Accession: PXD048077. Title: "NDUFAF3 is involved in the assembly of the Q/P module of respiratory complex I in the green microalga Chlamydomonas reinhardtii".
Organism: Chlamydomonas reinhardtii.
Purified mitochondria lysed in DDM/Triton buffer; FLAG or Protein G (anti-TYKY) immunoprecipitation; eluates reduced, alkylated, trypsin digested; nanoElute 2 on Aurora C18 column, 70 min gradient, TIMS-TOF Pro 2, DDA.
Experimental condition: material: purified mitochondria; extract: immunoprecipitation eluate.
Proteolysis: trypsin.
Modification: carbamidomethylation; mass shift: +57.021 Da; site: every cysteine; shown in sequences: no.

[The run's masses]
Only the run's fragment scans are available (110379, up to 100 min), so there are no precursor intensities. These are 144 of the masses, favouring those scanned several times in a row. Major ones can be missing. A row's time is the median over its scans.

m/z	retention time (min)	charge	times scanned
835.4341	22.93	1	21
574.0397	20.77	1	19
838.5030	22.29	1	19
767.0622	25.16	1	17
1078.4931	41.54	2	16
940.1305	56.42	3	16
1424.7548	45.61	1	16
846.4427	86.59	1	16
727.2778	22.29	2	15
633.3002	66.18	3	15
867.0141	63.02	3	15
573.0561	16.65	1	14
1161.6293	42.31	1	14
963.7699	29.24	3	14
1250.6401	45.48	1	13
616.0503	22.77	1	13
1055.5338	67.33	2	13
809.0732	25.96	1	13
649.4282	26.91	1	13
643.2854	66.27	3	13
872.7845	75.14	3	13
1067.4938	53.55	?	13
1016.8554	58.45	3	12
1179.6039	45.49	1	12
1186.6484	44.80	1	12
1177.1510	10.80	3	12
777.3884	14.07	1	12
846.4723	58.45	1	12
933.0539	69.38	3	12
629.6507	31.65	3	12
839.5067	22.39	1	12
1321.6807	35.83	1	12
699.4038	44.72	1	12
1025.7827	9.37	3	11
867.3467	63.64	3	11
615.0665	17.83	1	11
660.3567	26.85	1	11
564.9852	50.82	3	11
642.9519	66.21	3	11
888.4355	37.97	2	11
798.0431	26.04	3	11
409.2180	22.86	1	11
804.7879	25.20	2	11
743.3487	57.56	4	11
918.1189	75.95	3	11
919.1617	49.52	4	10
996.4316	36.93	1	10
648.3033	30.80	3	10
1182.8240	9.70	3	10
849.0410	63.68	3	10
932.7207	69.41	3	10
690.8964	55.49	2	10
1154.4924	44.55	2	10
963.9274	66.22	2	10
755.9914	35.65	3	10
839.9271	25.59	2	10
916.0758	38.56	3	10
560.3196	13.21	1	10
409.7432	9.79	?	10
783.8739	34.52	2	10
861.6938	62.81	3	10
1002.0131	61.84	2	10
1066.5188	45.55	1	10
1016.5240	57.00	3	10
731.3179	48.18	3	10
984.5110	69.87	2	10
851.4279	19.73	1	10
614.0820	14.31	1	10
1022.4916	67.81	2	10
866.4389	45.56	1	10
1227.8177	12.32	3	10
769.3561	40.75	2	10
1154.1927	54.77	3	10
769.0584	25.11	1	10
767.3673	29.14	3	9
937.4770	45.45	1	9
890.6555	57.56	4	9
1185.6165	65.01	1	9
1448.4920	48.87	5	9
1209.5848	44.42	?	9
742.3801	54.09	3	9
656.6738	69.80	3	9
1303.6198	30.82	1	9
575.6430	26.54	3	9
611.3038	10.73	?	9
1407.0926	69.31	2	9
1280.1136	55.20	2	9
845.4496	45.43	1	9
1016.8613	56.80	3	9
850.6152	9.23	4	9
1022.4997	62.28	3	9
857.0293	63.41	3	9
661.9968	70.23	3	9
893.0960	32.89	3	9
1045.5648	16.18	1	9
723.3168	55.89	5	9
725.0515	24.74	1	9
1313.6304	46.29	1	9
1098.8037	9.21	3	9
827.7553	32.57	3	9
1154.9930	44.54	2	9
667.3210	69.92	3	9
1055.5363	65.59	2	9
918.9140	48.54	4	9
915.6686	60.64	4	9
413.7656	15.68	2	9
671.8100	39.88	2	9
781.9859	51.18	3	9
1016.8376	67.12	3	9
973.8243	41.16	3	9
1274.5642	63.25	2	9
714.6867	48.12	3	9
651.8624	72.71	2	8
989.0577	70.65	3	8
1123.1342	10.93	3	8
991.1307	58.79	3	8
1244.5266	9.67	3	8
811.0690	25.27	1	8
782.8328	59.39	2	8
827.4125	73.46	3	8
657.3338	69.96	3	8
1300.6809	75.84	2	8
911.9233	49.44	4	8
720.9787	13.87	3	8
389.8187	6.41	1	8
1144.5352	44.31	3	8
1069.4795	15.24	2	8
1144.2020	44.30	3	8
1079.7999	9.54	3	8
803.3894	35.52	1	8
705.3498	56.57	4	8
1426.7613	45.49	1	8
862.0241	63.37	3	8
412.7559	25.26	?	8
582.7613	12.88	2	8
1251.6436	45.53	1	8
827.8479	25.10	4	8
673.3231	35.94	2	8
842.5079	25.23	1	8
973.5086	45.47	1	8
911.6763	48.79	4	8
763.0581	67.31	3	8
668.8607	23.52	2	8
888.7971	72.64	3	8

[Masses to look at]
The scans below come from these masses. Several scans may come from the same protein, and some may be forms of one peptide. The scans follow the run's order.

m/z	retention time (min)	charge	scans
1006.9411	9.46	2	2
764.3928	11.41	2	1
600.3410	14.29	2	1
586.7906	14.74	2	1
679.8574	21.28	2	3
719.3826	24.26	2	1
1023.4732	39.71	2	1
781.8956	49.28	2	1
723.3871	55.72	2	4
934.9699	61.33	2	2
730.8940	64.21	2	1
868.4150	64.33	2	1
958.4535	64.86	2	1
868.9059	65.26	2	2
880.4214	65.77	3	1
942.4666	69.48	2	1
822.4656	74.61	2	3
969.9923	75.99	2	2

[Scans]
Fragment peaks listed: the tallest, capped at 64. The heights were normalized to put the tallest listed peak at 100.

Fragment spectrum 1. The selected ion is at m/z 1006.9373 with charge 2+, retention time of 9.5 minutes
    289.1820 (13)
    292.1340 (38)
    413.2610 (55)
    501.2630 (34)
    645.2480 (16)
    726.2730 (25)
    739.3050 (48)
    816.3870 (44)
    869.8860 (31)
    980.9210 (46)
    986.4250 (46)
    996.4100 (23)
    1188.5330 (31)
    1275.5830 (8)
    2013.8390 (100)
Possible peptides:
* STSSSSSGGSASASGGADAPDAAK (60%)
Protein: WW domain-containing protein (CHLRE_13g569750v5, A8HS98), if the peptide is right
Peaks accounted for: [(289.1820, "y3"), (501.2630, "y5"), (1188.5330, "y14"), (1275.5830, "y15")]

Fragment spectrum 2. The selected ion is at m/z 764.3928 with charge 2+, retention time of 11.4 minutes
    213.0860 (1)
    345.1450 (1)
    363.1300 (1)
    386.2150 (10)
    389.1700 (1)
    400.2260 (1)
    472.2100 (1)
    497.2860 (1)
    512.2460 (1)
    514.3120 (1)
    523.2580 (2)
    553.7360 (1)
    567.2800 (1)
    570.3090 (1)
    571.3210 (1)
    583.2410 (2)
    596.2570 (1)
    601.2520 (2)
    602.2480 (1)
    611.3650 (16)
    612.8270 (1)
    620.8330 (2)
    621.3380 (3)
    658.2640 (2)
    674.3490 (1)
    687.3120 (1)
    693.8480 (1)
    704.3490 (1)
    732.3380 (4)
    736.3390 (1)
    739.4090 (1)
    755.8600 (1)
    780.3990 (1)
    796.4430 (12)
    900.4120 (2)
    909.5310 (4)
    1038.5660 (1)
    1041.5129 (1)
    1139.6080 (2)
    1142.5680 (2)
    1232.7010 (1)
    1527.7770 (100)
Possible peptides:
* TGETTELGQPKPGGR (99%)
Protein: WW domain-containing protein (CHLRE_13g569750v5, A8HS98)
Peaks accounted for: [(386.2150, "y4"), (389.1700, "b4"), (472.2100, "b5-H2O"), (497.2860, "y5-NH3"), (514.3120, "y5"), (570.3090, "y11(2+)"), (601.2520, "b6-H2O"), (611.3650, "y6"), (620.8330, "y12(2+)"), (704.3490, "a7"), (732.3380, "b7"), (739.4090, "y7"), (796.4430, "y8"), (900.4120, "b9-NH3"), (909.5310, "y9"), (1038.5660, "y10"), (1139.6080, "y11"), (1142.5680, "b11"), (1527.7770, "parent")]

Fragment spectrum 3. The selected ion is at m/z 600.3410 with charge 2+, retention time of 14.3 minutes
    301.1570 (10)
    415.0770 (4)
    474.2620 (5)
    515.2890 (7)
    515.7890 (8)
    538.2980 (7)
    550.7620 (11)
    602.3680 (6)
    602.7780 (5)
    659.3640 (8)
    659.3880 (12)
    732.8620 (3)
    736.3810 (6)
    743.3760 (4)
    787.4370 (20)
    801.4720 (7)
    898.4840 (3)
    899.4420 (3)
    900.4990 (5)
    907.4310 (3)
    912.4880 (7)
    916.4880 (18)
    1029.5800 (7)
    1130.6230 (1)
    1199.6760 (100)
Possible peptides:
* AVIEGAGKGELR (99%)
Protein: Probable acetate kinase (CHLRE_17g709850v5, A0A2K3CPG8)
Peaks accounted for: [(474.2620, "y4"), (515.2890, "y10(2+)"), (515.7890, "y10(2+) 13C"), (602.3680, "y5"), (659.3880, "y6"), (787.4370, "y8"), (898.4840, "y9-H2O"), (899.4420, "y9-NH3"), (912.4880, "b10"), (916.4880, "y9"), (1029.5800, "y10"), (1199.6760, "parent")]

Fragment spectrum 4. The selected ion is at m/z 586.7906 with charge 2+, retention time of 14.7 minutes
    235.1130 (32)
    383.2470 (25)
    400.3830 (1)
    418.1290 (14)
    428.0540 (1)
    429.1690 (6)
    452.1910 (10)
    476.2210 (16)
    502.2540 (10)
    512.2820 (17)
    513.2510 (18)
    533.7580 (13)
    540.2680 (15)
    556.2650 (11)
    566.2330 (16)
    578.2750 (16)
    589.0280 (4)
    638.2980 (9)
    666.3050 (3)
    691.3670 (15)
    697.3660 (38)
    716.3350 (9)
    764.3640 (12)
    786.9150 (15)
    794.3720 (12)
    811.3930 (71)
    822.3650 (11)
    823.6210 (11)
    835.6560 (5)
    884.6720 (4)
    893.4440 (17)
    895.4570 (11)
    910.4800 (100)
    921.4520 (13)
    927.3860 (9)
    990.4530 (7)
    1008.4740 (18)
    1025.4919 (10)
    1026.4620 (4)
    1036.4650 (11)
Possible peptides:
* FDVNNAEHVK (99%)
Protein: Methyltransferase (CHLRE_12g500500v5, A0A2K3D3B1)
Peaks accounted for: [(383.2470, "y3"), (429.1690, "NNAE internal"), (452.1910, "NAEH internal"), (476.2210, "b4"), (512.2820, "y4"), (513.2510, "y9(2+)"), (578.2750, "parent-NH3(2+)"), (697.3660, "y6"), (794.3720, "y7-NH3"), (811.3930, "y7"), (893.4440, "y8-NH3"), (910.4800, "y8"), (927.3860, "b8"), (1008.4740, "y9-NH3"), (1025.4919, "y9"), (1026.4620, "b9")]

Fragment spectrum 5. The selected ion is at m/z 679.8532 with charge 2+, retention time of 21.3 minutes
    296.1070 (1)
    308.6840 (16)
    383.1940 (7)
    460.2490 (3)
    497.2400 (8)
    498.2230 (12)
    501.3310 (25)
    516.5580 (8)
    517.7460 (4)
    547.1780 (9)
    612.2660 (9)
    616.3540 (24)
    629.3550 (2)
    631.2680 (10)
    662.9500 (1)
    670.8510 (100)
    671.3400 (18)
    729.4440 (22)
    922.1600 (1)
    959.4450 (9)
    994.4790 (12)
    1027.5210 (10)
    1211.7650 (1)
Possible peptides: no reliable match

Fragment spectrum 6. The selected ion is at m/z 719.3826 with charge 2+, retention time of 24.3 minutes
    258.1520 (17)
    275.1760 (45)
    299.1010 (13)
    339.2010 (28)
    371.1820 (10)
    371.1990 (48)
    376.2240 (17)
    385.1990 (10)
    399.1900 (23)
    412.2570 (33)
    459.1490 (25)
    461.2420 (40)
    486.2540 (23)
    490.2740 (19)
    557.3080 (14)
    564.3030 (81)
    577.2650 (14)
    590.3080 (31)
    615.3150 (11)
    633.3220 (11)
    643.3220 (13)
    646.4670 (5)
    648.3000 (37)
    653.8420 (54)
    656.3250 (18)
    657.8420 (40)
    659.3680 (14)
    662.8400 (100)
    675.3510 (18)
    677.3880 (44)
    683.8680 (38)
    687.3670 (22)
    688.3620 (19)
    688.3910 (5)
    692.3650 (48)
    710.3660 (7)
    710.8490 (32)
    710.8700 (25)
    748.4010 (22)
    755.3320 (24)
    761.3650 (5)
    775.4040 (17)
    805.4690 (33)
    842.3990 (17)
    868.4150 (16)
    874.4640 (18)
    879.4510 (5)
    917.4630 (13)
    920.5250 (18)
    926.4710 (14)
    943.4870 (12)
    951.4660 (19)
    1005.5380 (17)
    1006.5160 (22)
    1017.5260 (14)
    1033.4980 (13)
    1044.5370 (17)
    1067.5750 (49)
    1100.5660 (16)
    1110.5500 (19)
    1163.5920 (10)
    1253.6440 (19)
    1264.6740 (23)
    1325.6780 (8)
Possible peptides:
* LAGEFDKLSTTQK (99%)
Protein: Methyltransferase (CHLRE_12g500500v5, A0A2K3D3B1)
Peaks accounted for: [(275.1760, "y2"), (339.2010, "y6(2+)"), (371.1990, "b4"), (376.2240, "y3"), (564.3030, "y5"), (590.3080, "y10-NH3(2+)"), (653.8420, "y12-H2O(2+)"), (659.3680, "y6-H2O"), (662.8400, "y12(2+)"), (677.3880, "y6"), (710.3660, "parent-H2O(2+)"), (710.8700, "parent-NH3(2+)"), (805.4690, "y7"), (874.4640, "b8"), (920.5250, "y8"), (943.4870, "b9-H2O"), (1044.5370, "b10-H2O"), (1067.5750, "y9"), (1163.5920, "b11"), (1253.6440, "y11")]

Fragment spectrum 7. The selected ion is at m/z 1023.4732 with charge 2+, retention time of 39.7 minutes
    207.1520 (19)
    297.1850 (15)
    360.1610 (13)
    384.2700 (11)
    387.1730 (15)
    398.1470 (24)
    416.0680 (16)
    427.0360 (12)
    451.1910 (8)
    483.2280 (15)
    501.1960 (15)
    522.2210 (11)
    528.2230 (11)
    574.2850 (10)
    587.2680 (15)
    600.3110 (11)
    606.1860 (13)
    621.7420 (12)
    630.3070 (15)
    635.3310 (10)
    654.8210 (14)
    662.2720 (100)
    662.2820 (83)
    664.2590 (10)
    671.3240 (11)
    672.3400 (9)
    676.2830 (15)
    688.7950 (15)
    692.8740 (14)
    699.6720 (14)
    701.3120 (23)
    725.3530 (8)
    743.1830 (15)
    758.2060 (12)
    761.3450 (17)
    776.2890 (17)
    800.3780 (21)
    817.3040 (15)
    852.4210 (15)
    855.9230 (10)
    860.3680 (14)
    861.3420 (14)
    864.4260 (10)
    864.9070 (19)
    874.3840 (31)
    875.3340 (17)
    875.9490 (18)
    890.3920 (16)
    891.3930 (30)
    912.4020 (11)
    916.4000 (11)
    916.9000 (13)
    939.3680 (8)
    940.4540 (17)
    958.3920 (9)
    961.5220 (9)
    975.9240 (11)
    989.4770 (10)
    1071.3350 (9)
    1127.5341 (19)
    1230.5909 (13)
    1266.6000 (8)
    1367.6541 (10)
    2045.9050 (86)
Possible peptides:
* NVLTDQEDQIEVPCEEK (90%)
Protein: Cytochrome b5 domain-containing protein 1 (CHLRE_09g403200v5, A0A2K3DCN8)
Peaks accounted for: [(662.2820, "y5"), (671.3240, "b6"), (761.3450, "y6"), (800.3780, "b7"), (860.3680, "y14(2+)"), (890.3920, "y7"), (916.9000, "y15(2+)"), (1367.6541, "b12-NH3")]

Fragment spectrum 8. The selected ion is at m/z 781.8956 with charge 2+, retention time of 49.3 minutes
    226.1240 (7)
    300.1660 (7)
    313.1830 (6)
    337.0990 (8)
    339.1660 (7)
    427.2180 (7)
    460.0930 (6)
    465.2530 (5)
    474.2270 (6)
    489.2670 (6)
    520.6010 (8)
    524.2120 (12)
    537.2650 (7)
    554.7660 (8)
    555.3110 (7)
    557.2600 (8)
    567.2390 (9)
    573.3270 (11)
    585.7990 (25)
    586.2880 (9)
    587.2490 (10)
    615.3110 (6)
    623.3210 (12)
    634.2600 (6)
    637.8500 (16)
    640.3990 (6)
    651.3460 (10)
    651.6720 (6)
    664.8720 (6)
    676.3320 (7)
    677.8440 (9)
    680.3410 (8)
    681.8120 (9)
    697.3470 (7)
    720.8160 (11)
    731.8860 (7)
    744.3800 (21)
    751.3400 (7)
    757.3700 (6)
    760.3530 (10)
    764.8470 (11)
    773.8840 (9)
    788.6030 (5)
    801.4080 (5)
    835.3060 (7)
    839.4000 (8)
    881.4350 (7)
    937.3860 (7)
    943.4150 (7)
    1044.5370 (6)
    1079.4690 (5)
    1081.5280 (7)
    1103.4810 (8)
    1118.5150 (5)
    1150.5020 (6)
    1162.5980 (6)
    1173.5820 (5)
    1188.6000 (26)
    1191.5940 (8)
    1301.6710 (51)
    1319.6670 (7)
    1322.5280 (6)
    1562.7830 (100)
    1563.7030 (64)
Possible peptides:
* N(deam)KQFDKPTVEIWG (95%)
Protein: Mitochondrial NADH:ubiquinone oxidoreductase 19 kDa subunit (CHLRE_02g100200v5, Q6QAY1)
Peaks accounted for: [(427.2180, "PTVE internal"), (465.2530, "y8(2+)"), (585.7990, "b10-H2O(2+)"), (586.2880, "b10-NH3(2+)"), (651.3460, "b11(2+)"), (744.3800, "b12(2+)"), (801.4080, "y7"), (1044.5370, "y9"), (1173.5820, "y10-H2O"), (1188.6000, "b10"), (1191.5940, "y10"), (1301.6710, "b11"), (1319.6670, "y11"), (1562.7830, "parent")]

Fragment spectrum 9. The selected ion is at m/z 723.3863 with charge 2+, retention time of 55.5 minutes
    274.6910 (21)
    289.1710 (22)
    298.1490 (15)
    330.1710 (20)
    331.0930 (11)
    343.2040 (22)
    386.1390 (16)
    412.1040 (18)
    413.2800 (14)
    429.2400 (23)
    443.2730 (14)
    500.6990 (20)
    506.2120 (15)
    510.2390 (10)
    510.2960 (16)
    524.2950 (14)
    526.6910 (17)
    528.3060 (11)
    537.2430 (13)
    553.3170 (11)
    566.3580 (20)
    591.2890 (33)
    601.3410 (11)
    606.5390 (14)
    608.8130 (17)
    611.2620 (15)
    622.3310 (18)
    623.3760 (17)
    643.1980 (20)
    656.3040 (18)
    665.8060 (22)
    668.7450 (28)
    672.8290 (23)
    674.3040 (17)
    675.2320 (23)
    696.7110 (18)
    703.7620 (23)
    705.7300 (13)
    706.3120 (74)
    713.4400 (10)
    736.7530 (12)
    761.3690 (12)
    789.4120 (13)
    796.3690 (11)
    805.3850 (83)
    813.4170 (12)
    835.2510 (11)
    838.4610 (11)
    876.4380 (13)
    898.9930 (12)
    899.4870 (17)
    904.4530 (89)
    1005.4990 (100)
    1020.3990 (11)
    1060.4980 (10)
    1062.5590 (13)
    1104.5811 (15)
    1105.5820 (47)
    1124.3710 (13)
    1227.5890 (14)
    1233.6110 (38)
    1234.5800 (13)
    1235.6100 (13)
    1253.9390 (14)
Possible peptides:
* LVEVTVVDMN(deam)GIR (90%)
Protein: Mitochondrial NADH:ubiquinone oxidoreductase 19 kDa subunit (CHLRE_02g100200v5, Q6QAY1)
Peaks accounted for: [(591.2890, "y5"), (623.3760, "b6-H2O"), (706.3120, "y6"), (805.3850, "y7"), (904.4530, "y8"), (1005.4990, "y9"), (1233.6110, "y11")]

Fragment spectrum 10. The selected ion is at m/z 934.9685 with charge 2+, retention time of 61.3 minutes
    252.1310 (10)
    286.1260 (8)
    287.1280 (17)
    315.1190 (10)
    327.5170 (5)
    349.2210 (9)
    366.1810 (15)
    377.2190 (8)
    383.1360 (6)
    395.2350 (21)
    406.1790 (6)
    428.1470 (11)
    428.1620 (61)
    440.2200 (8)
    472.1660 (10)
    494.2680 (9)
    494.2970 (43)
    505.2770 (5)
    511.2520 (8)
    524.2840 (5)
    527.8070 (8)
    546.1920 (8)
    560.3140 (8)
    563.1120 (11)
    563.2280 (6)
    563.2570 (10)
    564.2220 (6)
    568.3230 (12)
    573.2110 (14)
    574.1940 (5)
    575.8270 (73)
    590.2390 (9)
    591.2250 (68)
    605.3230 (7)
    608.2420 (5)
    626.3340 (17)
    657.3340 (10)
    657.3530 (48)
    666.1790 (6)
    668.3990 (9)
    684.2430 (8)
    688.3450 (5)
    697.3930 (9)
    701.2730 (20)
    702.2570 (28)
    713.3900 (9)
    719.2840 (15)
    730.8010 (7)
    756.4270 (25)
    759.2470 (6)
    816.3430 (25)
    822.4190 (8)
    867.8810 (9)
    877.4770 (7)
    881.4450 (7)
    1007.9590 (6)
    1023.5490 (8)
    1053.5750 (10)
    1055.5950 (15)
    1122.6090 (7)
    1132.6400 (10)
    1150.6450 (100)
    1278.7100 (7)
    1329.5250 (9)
Possible peptides:
* CGIN(-nh3)YQPPTVVPGGDLAK (40%)
Protein: Tubulin alpha-1 chain (TUBA1, P09204), if the peptide is right
Peaks accounted for: [(428.1620, "b4"), (494.2970, "PPTVV internal"), (511.2520, "PGGDLA internal"), (560.3140, "y6"), (563.2280, "a5"), (573.2110, "b5-H2O"), (574.1940, "b5-NH3"), (575.8270, "y12(2+)"), (591.2250, "b5"), (657.3530, "y7"), (701.2730, "b6-H2O"), (702.2570, "b6-NH3"), (719.2840, "b6"), (756.4270, "y8"), (816.3430, "b7"), (1132.6400, "y12-H2O"), (1150.6450, "y12"), (1278.7100, "y13")]

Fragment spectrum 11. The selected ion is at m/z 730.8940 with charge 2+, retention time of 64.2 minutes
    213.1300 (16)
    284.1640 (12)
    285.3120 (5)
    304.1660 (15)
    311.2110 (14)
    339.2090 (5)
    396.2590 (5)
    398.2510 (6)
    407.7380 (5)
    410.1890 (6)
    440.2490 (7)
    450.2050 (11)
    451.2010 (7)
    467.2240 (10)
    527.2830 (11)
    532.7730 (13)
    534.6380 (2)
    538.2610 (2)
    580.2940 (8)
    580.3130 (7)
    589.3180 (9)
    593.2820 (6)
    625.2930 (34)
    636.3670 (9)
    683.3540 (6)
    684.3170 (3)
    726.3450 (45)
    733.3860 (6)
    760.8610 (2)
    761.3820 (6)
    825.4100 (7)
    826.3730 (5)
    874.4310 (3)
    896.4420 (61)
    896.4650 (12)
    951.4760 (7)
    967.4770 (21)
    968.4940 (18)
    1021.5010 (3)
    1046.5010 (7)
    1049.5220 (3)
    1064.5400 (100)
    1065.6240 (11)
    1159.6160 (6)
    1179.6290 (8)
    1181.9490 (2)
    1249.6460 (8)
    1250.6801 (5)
Possible peptides:
* (ac)-AVALPAAVTSAYER (99%)
Protein: Methyltransferase (CHLRE_12g500500v5, A0A2K3D3B1)
Peaks accounted for: [(284.1640, "b3"), (304.1660, "y2"), (440.2490, "PAAVT internal"), (450.2050, "y3-NH3"), (467.2240, "y3"), (527.2830, "PAAVTS internal"), (532.7730, "y10(2+)"), (538.2610, "y4"), (580.3130, "y11-H2O(2+)"), (589.3180, "y11(2+)"), (625.2930, "y5"), (636.3670, "b7"), (726.3450, "y6"), (825.4100, "y7"), (896.4420, "y8"), (967.4770, "y9"), (1064.5400, "y10"), (1159.6160, "y11-H2O")]

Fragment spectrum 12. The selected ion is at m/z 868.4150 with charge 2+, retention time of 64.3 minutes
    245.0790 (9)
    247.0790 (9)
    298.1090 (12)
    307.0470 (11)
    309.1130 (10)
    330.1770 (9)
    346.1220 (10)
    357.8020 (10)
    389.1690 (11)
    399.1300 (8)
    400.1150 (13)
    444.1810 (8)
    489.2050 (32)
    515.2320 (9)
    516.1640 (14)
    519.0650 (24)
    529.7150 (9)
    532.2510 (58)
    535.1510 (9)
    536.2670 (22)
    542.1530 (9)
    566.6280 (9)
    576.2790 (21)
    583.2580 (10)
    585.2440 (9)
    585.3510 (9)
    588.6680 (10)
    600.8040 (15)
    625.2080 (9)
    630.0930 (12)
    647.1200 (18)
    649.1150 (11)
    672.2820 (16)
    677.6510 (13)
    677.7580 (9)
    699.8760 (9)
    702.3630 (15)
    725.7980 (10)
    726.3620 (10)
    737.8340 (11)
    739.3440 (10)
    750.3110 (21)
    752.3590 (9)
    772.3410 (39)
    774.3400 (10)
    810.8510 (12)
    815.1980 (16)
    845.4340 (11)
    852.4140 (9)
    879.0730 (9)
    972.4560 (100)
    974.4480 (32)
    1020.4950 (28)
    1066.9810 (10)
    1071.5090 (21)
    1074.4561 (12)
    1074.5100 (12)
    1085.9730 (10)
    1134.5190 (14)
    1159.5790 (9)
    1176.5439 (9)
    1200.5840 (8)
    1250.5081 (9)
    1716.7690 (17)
Possible peptides:
* IMDEINFGNGLPEMR (90%)
Protein: Methyltransferase (CHLRE_12g500500v5, A0A2K3D3B1)
Peaks accounted for: [(489.2050, "b4"), (515.2320, "y4-NH3"), (532.2510, "y4"), (702.3630, "y6"), (737.8340, "y13-NH3(2+)"), (1020.4950, "y9"), (1074.4561, "b10-NH3"), (1134.5190, "y10")]

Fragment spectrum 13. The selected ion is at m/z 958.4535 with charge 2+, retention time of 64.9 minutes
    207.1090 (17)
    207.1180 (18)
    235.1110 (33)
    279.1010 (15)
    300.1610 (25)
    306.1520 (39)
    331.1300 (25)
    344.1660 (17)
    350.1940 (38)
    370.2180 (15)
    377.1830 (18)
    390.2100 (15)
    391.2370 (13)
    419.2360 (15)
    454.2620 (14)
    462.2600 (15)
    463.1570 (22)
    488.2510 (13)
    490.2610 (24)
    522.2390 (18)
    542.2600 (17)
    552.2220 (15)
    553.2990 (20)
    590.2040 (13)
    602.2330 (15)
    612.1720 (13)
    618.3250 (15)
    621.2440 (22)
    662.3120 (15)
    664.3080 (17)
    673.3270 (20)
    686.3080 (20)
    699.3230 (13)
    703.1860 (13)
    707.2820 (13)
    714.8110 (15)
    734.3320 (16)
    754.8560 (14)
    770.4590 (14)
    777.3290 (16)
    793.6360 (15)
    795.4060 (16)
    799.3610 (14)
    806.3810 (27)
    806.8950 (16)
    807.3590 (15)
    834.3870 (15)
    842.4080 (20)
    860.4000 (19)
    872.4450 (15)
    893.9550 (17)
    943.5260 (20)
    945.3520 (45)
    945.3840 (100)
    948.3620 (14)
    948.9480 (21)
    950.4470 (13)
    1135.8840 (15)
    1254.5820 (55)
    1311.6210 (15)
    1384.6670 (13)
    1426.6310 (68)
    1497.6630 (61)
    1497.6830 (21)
Possible peptides:
* AYALAN(deam)GPIVMEMDTYR (80%)
Protein: Pyruvate dehydrogenase E1 component subunit alpha (CHLRE_07g337650v5, A0A2K3DKC3), if the peptide is right
Peaks accounted for: [(207.1090, "a2"), (235.1110, "b2"), (419.2360, "b4"), (490.2610, "b5"), (662.3120, "b7"), (872.4450, "b9"), (945.3840, "y7"), (1254.5820, "y10"), (1311.6210, "y11"), (1426.6310, "y12"), (1497.6630, "y13")]

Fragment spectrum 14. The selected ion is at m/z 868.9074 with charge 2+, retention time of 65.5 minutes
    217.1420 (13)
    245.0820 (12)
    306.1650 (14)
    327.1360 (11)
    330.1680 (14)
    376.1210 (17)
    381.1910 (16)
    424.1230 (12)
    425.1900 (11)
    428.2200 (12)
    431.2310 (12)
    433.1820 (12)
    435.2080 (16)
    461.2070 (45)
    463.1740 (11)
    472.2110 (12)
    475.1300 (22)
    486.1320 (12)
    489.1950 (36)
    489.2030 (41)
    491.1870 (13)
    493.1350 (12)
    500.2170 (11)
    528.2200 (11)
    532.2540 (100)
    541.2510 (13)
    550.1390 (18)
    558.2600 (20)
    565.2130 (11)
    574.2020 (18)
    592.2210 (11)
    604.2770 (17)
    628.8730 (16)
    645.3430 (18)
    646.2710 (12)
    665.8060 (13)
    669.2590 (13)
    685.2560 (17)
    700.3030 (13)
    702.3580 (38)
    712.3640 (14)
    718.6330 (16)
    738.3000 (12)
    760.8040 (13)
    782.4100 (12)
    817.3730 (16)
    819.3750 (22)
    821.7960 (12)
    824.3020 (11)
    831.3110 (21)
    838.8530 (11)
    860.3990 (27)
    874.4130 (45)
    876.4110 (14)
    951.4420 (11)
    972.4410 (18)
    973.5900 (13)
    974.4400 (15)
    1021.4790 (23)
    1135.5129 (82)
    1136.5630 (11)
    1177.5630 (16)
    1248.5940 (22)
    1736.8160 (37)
Against scan 12, the neutral mass is about 0.98 Da heavier. Shared peaks include scan 12's b4, y4 and y6. Shifted by that mass: scan 12's y9 to 1021.4790, y10 to 1135.5129.
Possible peptides:
* IMDEINFGN(deam)GLPEMR (98%)
Protein: Methyltransferase (CHLRE_12g500500v5, A0A2K3D3B1)
Peaks accounted for: [(306.1650, "y2"), (376.1210, "MDE internal"), (435.2080, "y3"), (461.2070, "a4"), (489.2030, "b4"), (532.2540, "y4"), (645.3430, "y5"), (702.3580, "y6"), (817.3730, "y7"), (860.3990, "parent-NH3(2+)"), (874.4130, "y8"), (1021.4790, "y9"), (1135.5129, "y10"), (1248.5940, "y11")]

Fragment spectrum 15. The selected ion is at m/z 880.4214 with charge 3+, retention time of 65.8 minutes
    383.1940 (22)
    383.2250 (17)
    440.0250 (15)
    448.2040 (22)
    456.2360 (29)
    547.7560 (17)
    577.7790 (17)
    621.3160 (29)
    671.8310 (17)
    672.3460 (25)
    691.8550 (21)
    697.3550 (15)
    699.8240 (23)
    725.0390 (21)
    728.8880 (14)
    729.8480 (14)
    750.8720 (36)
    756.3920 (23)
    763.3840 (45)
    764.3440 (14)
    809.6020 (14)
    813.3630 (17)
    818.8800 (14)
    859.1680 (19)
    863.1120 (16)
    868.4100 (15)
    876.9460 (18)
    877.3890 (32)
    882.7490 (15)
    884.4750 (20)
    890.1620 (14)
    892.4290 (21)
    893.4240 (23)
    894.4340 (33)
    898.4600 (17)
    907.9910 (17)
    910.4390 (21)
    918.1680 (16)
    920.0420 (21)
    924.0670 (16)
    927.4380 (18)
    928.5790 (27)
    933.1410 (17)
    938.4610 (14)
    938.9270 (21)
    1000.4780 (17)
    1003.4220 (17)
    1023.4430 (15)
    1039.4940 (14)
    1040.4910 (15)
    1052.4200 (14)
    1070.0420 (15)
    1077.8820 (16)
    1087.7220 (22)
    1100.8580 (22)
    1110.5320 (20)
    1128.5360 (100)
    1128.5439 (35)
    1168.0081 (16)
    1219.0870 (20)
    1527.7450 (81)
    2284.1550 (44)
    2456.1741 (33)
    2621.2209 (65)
Possible peptides:
* AYHEQLSVAEITN(deam)AAFEPASMMVK as its M+1 isotope (85%)
Protein: Tubulin alpha-1 chain (TUBA1, P09204) (or a close relative)
Peaks accounted for: [(621.3160, "b11(2+)"), (671.8310, "b12(2+)"), (763.3840, "y7"), (892.4290, "y8"), (910.4390, "b8-H2O"), (1039.4940, "y9"), (1040.4910, "y9 13C"), (1110.5320, "y10"), (1128.5360, "b10")]

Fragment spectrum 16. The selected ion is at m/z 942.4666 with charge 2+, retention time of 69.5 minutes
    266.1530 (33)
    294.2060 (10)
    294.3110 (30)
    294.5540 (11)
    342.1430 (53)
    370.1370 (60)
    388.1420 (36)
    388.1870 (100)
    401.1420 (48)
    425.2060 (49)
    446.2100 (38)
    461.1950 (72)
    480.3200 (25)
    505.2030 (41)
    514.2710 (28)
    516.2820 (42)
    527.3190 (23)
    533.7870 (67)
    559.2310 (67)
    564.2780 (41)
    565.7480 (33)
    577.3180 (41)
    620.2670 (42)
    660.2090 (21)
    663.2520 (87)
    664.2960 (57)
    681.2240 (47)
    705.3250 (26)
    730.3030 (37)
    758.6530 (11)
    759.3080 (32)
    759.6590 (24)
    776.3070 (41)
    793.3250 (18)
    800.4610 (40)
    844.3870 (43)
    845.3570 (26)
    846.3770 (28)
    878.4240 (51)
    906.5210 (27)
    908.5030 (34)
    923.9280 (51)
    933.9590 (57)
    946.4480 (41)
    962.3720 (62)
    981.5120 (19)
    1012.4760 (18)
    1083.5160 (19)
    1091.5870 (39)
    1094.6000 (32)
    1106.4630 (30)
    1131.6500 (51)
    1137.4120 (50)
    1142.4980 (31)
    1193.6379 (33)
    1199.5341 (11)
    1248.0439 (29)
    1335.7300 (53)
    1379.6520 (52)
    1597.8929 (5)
Possible peptides: not identified

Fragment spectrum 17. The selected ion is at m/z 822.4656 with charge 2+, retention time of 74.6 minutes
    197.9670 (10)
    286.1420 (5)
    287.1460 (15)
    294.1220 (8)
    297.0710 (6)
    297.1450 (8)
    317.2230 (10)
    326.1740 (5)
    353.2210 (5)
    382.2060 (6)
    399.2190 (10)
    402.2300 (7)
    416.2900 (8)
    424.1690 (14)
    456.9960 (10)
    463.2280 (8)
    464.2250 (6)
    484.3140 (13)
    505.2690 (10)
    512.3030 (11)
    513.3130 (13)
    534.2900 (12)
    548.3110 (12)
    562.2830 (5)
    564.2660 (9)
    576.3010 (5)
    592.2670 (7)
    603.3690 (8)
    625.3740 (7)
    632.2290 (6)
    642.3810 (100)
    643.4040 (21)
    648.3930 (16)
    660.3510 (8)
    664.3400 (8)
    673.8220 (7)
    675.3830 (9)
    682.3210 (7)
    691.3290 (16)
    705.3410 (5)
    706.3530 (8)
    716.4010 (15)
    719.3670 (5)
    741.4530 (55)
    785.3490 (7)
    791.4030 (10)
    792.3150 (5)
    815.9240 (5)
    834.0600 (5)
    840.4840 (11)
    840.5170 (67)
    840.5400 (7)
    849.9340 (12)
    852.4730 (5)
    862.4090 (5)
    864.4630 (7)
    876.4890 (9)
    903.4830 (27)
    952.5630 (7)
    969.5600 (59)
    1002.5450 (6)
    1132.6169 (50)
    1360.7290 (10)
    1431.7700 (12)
Possible peptides:
* LVADLYEVVPEVLGK (99%)
Protein: Citrate synthase (CHLRE_12g514750v5, A8JHC9)
Peaks accounted for: [(317.2230, "y3"), (399.2190, "b4"), (416.2900, "y4"), (484.3140, "a5"), (512.3030, "b5"), (642.3810, "y6"), (675.3830, "b6"), (716.4010, "y13(2+)"), (741.4530, "y7"), (840.5170, "y8"), (903.4830, "b8"), (969.5600, "y9"), (1002.5450, "b9"), (1132.6169, "y10"), (1360.7290, "y12"), (1431.7700, "y13")]

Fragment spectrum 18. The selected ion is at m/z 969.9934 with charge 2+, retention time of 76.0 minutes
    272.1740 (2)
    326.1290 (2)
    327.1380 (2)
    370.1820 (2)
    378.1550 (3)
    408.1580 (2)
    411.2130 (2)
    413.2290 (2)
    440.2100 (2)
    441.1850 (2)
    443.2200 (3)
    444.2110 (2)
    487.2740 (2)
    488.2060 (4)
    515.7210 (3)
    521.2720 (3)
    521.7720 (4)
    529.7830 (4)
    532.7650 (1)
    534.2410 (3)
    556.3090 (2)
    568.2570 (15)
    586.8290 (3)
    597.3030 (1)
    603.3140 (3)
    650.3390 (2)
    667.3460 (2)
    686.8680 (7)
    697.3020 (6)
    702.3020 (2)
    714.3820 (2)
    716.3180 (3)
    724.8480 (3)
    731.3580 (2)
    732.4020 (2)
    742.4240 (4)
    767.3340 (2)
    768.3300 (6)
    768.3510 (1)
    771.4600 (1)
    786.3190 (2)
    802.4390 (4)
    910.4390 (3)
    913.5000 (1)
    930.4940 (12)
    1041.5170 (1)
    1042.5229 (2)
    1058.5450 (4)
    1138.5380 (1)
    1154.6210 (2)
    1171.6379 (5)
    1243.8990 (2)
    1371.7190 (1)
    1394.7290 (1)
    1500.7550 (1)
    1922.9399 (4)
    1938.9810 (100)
Possible peptides:
* LN(-nh3)DLEEALQQAKEDLAR (70%)
Peaks accounted for: [(326.1290, "b3"), (521.2720, "y9-NH3(2+)"), (529.7830, "y9(2+)"), (568.2570, "b5"), (603.3140, "y5"), (697.3020, "b6"), (714.3820, "y6-NH3"), (724.8480, "b13-NH3(2+)"), (768.3510, "b7"), (802.4390, "y7"), (930.4940, "y8"), (1041.5170, "y9-NH3"), (1042.5229, "y9-NH3 13C"), (1058.5450, "y9"), (1154.6210, "y10-NH3"), (1171.6379, "y10"), (1371.7190, "y12"), (1500.7550, "y13"), (1938.9810, "parent")]

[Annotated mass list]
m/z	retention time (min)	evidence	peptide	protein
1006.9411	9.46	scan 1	STSSSSSGGSASASGGADAPDAAK (uncertain)	WW domain-containing protein (A8HS98), if the peptide is right
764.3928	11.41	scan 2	TGETTELGQPKPGGR	WW domain-containing protein (A8HS98)
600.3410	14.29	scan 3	AVIEGAGKGELR	Probable acetate kinase (A0A2K3CPG8)
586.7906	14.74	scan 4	FDVNNAEHVK	Methyltransferase (A0A2K3D3B1)
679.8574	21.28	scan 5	unknown	-
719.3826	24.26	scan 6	LAGEFDKLSTTQK	Methyltransferase (A0A2K3D3B1)
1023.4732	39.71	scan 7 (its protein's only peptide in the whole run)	NVLTDQEDQIEVPCEEK	Cytochrome b5 domain-containing protein 1 (A0A2K3DCN8) (rests on one peptide)
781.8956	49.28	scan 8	N(deam)KQFDKPTVEIWG	Mitochondrial NADH:ubiquinone oxidoreductase 19 kDa subunit (Q6QAY1)
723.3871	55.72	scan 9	LVEVTVVDMN(deam)GIR	Mitochondrial NADH:ubiquinone oxidoreductase 19 kDa subunit (Q6QAY1)
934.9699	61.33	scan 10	CGIN(-nh3)YQPPTVVPGGDLAK (only a guess)	TUBA1, if the peptide is right
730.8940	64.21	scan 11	(ac)-AVALPAAVTSAYER	Methyltransferase (A0A2K3D3B1)
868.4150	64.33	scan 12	IMDEINFGNGLPEMR	Methyltransferase (A0A2K3D3B1)
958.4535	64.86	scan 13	AYALAN(deam)GPIVMEMDTYR (uncertain)	Pyruvate dehydrogenase E1 component subunit alpha (A0A2K3DKC3), if the peptide is right
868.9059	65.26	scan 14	IMDEINFGN(deam)GLPEMR	Methyltransferase (A0A2K3D3B1)
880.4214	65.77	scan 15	AYHEQLSVAEITN(deam)AAFEPASMMVK as its M+1 isotope	TUBA1 (or a close relative)
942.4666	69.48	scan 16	unknown	-
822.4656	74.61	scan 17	LVADLYEVVPEVLGK	Citrate synthase (A8JHC9)
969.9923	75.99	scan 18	LN(-nh3)DLEEALQQAKEDLAR (uncertain)	-

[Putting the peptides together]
- Scans 4, 6, 11, 12 and 14: 4 peptides of Methyltransferase (CHLRE_12g500500v5, A0A2K3D3B1). These scans cover residues 2-28 and 260-284 of its 405 residues.
- Scans 8 and 9: 2 peptides of Mitochondrial NADH:ubiquinone oxidoreductase 19 kDa subunit (CHLRE_02g100200v5, Q6QAY1). These scans cover residues 52-64 and 185-197 of its 197 residues.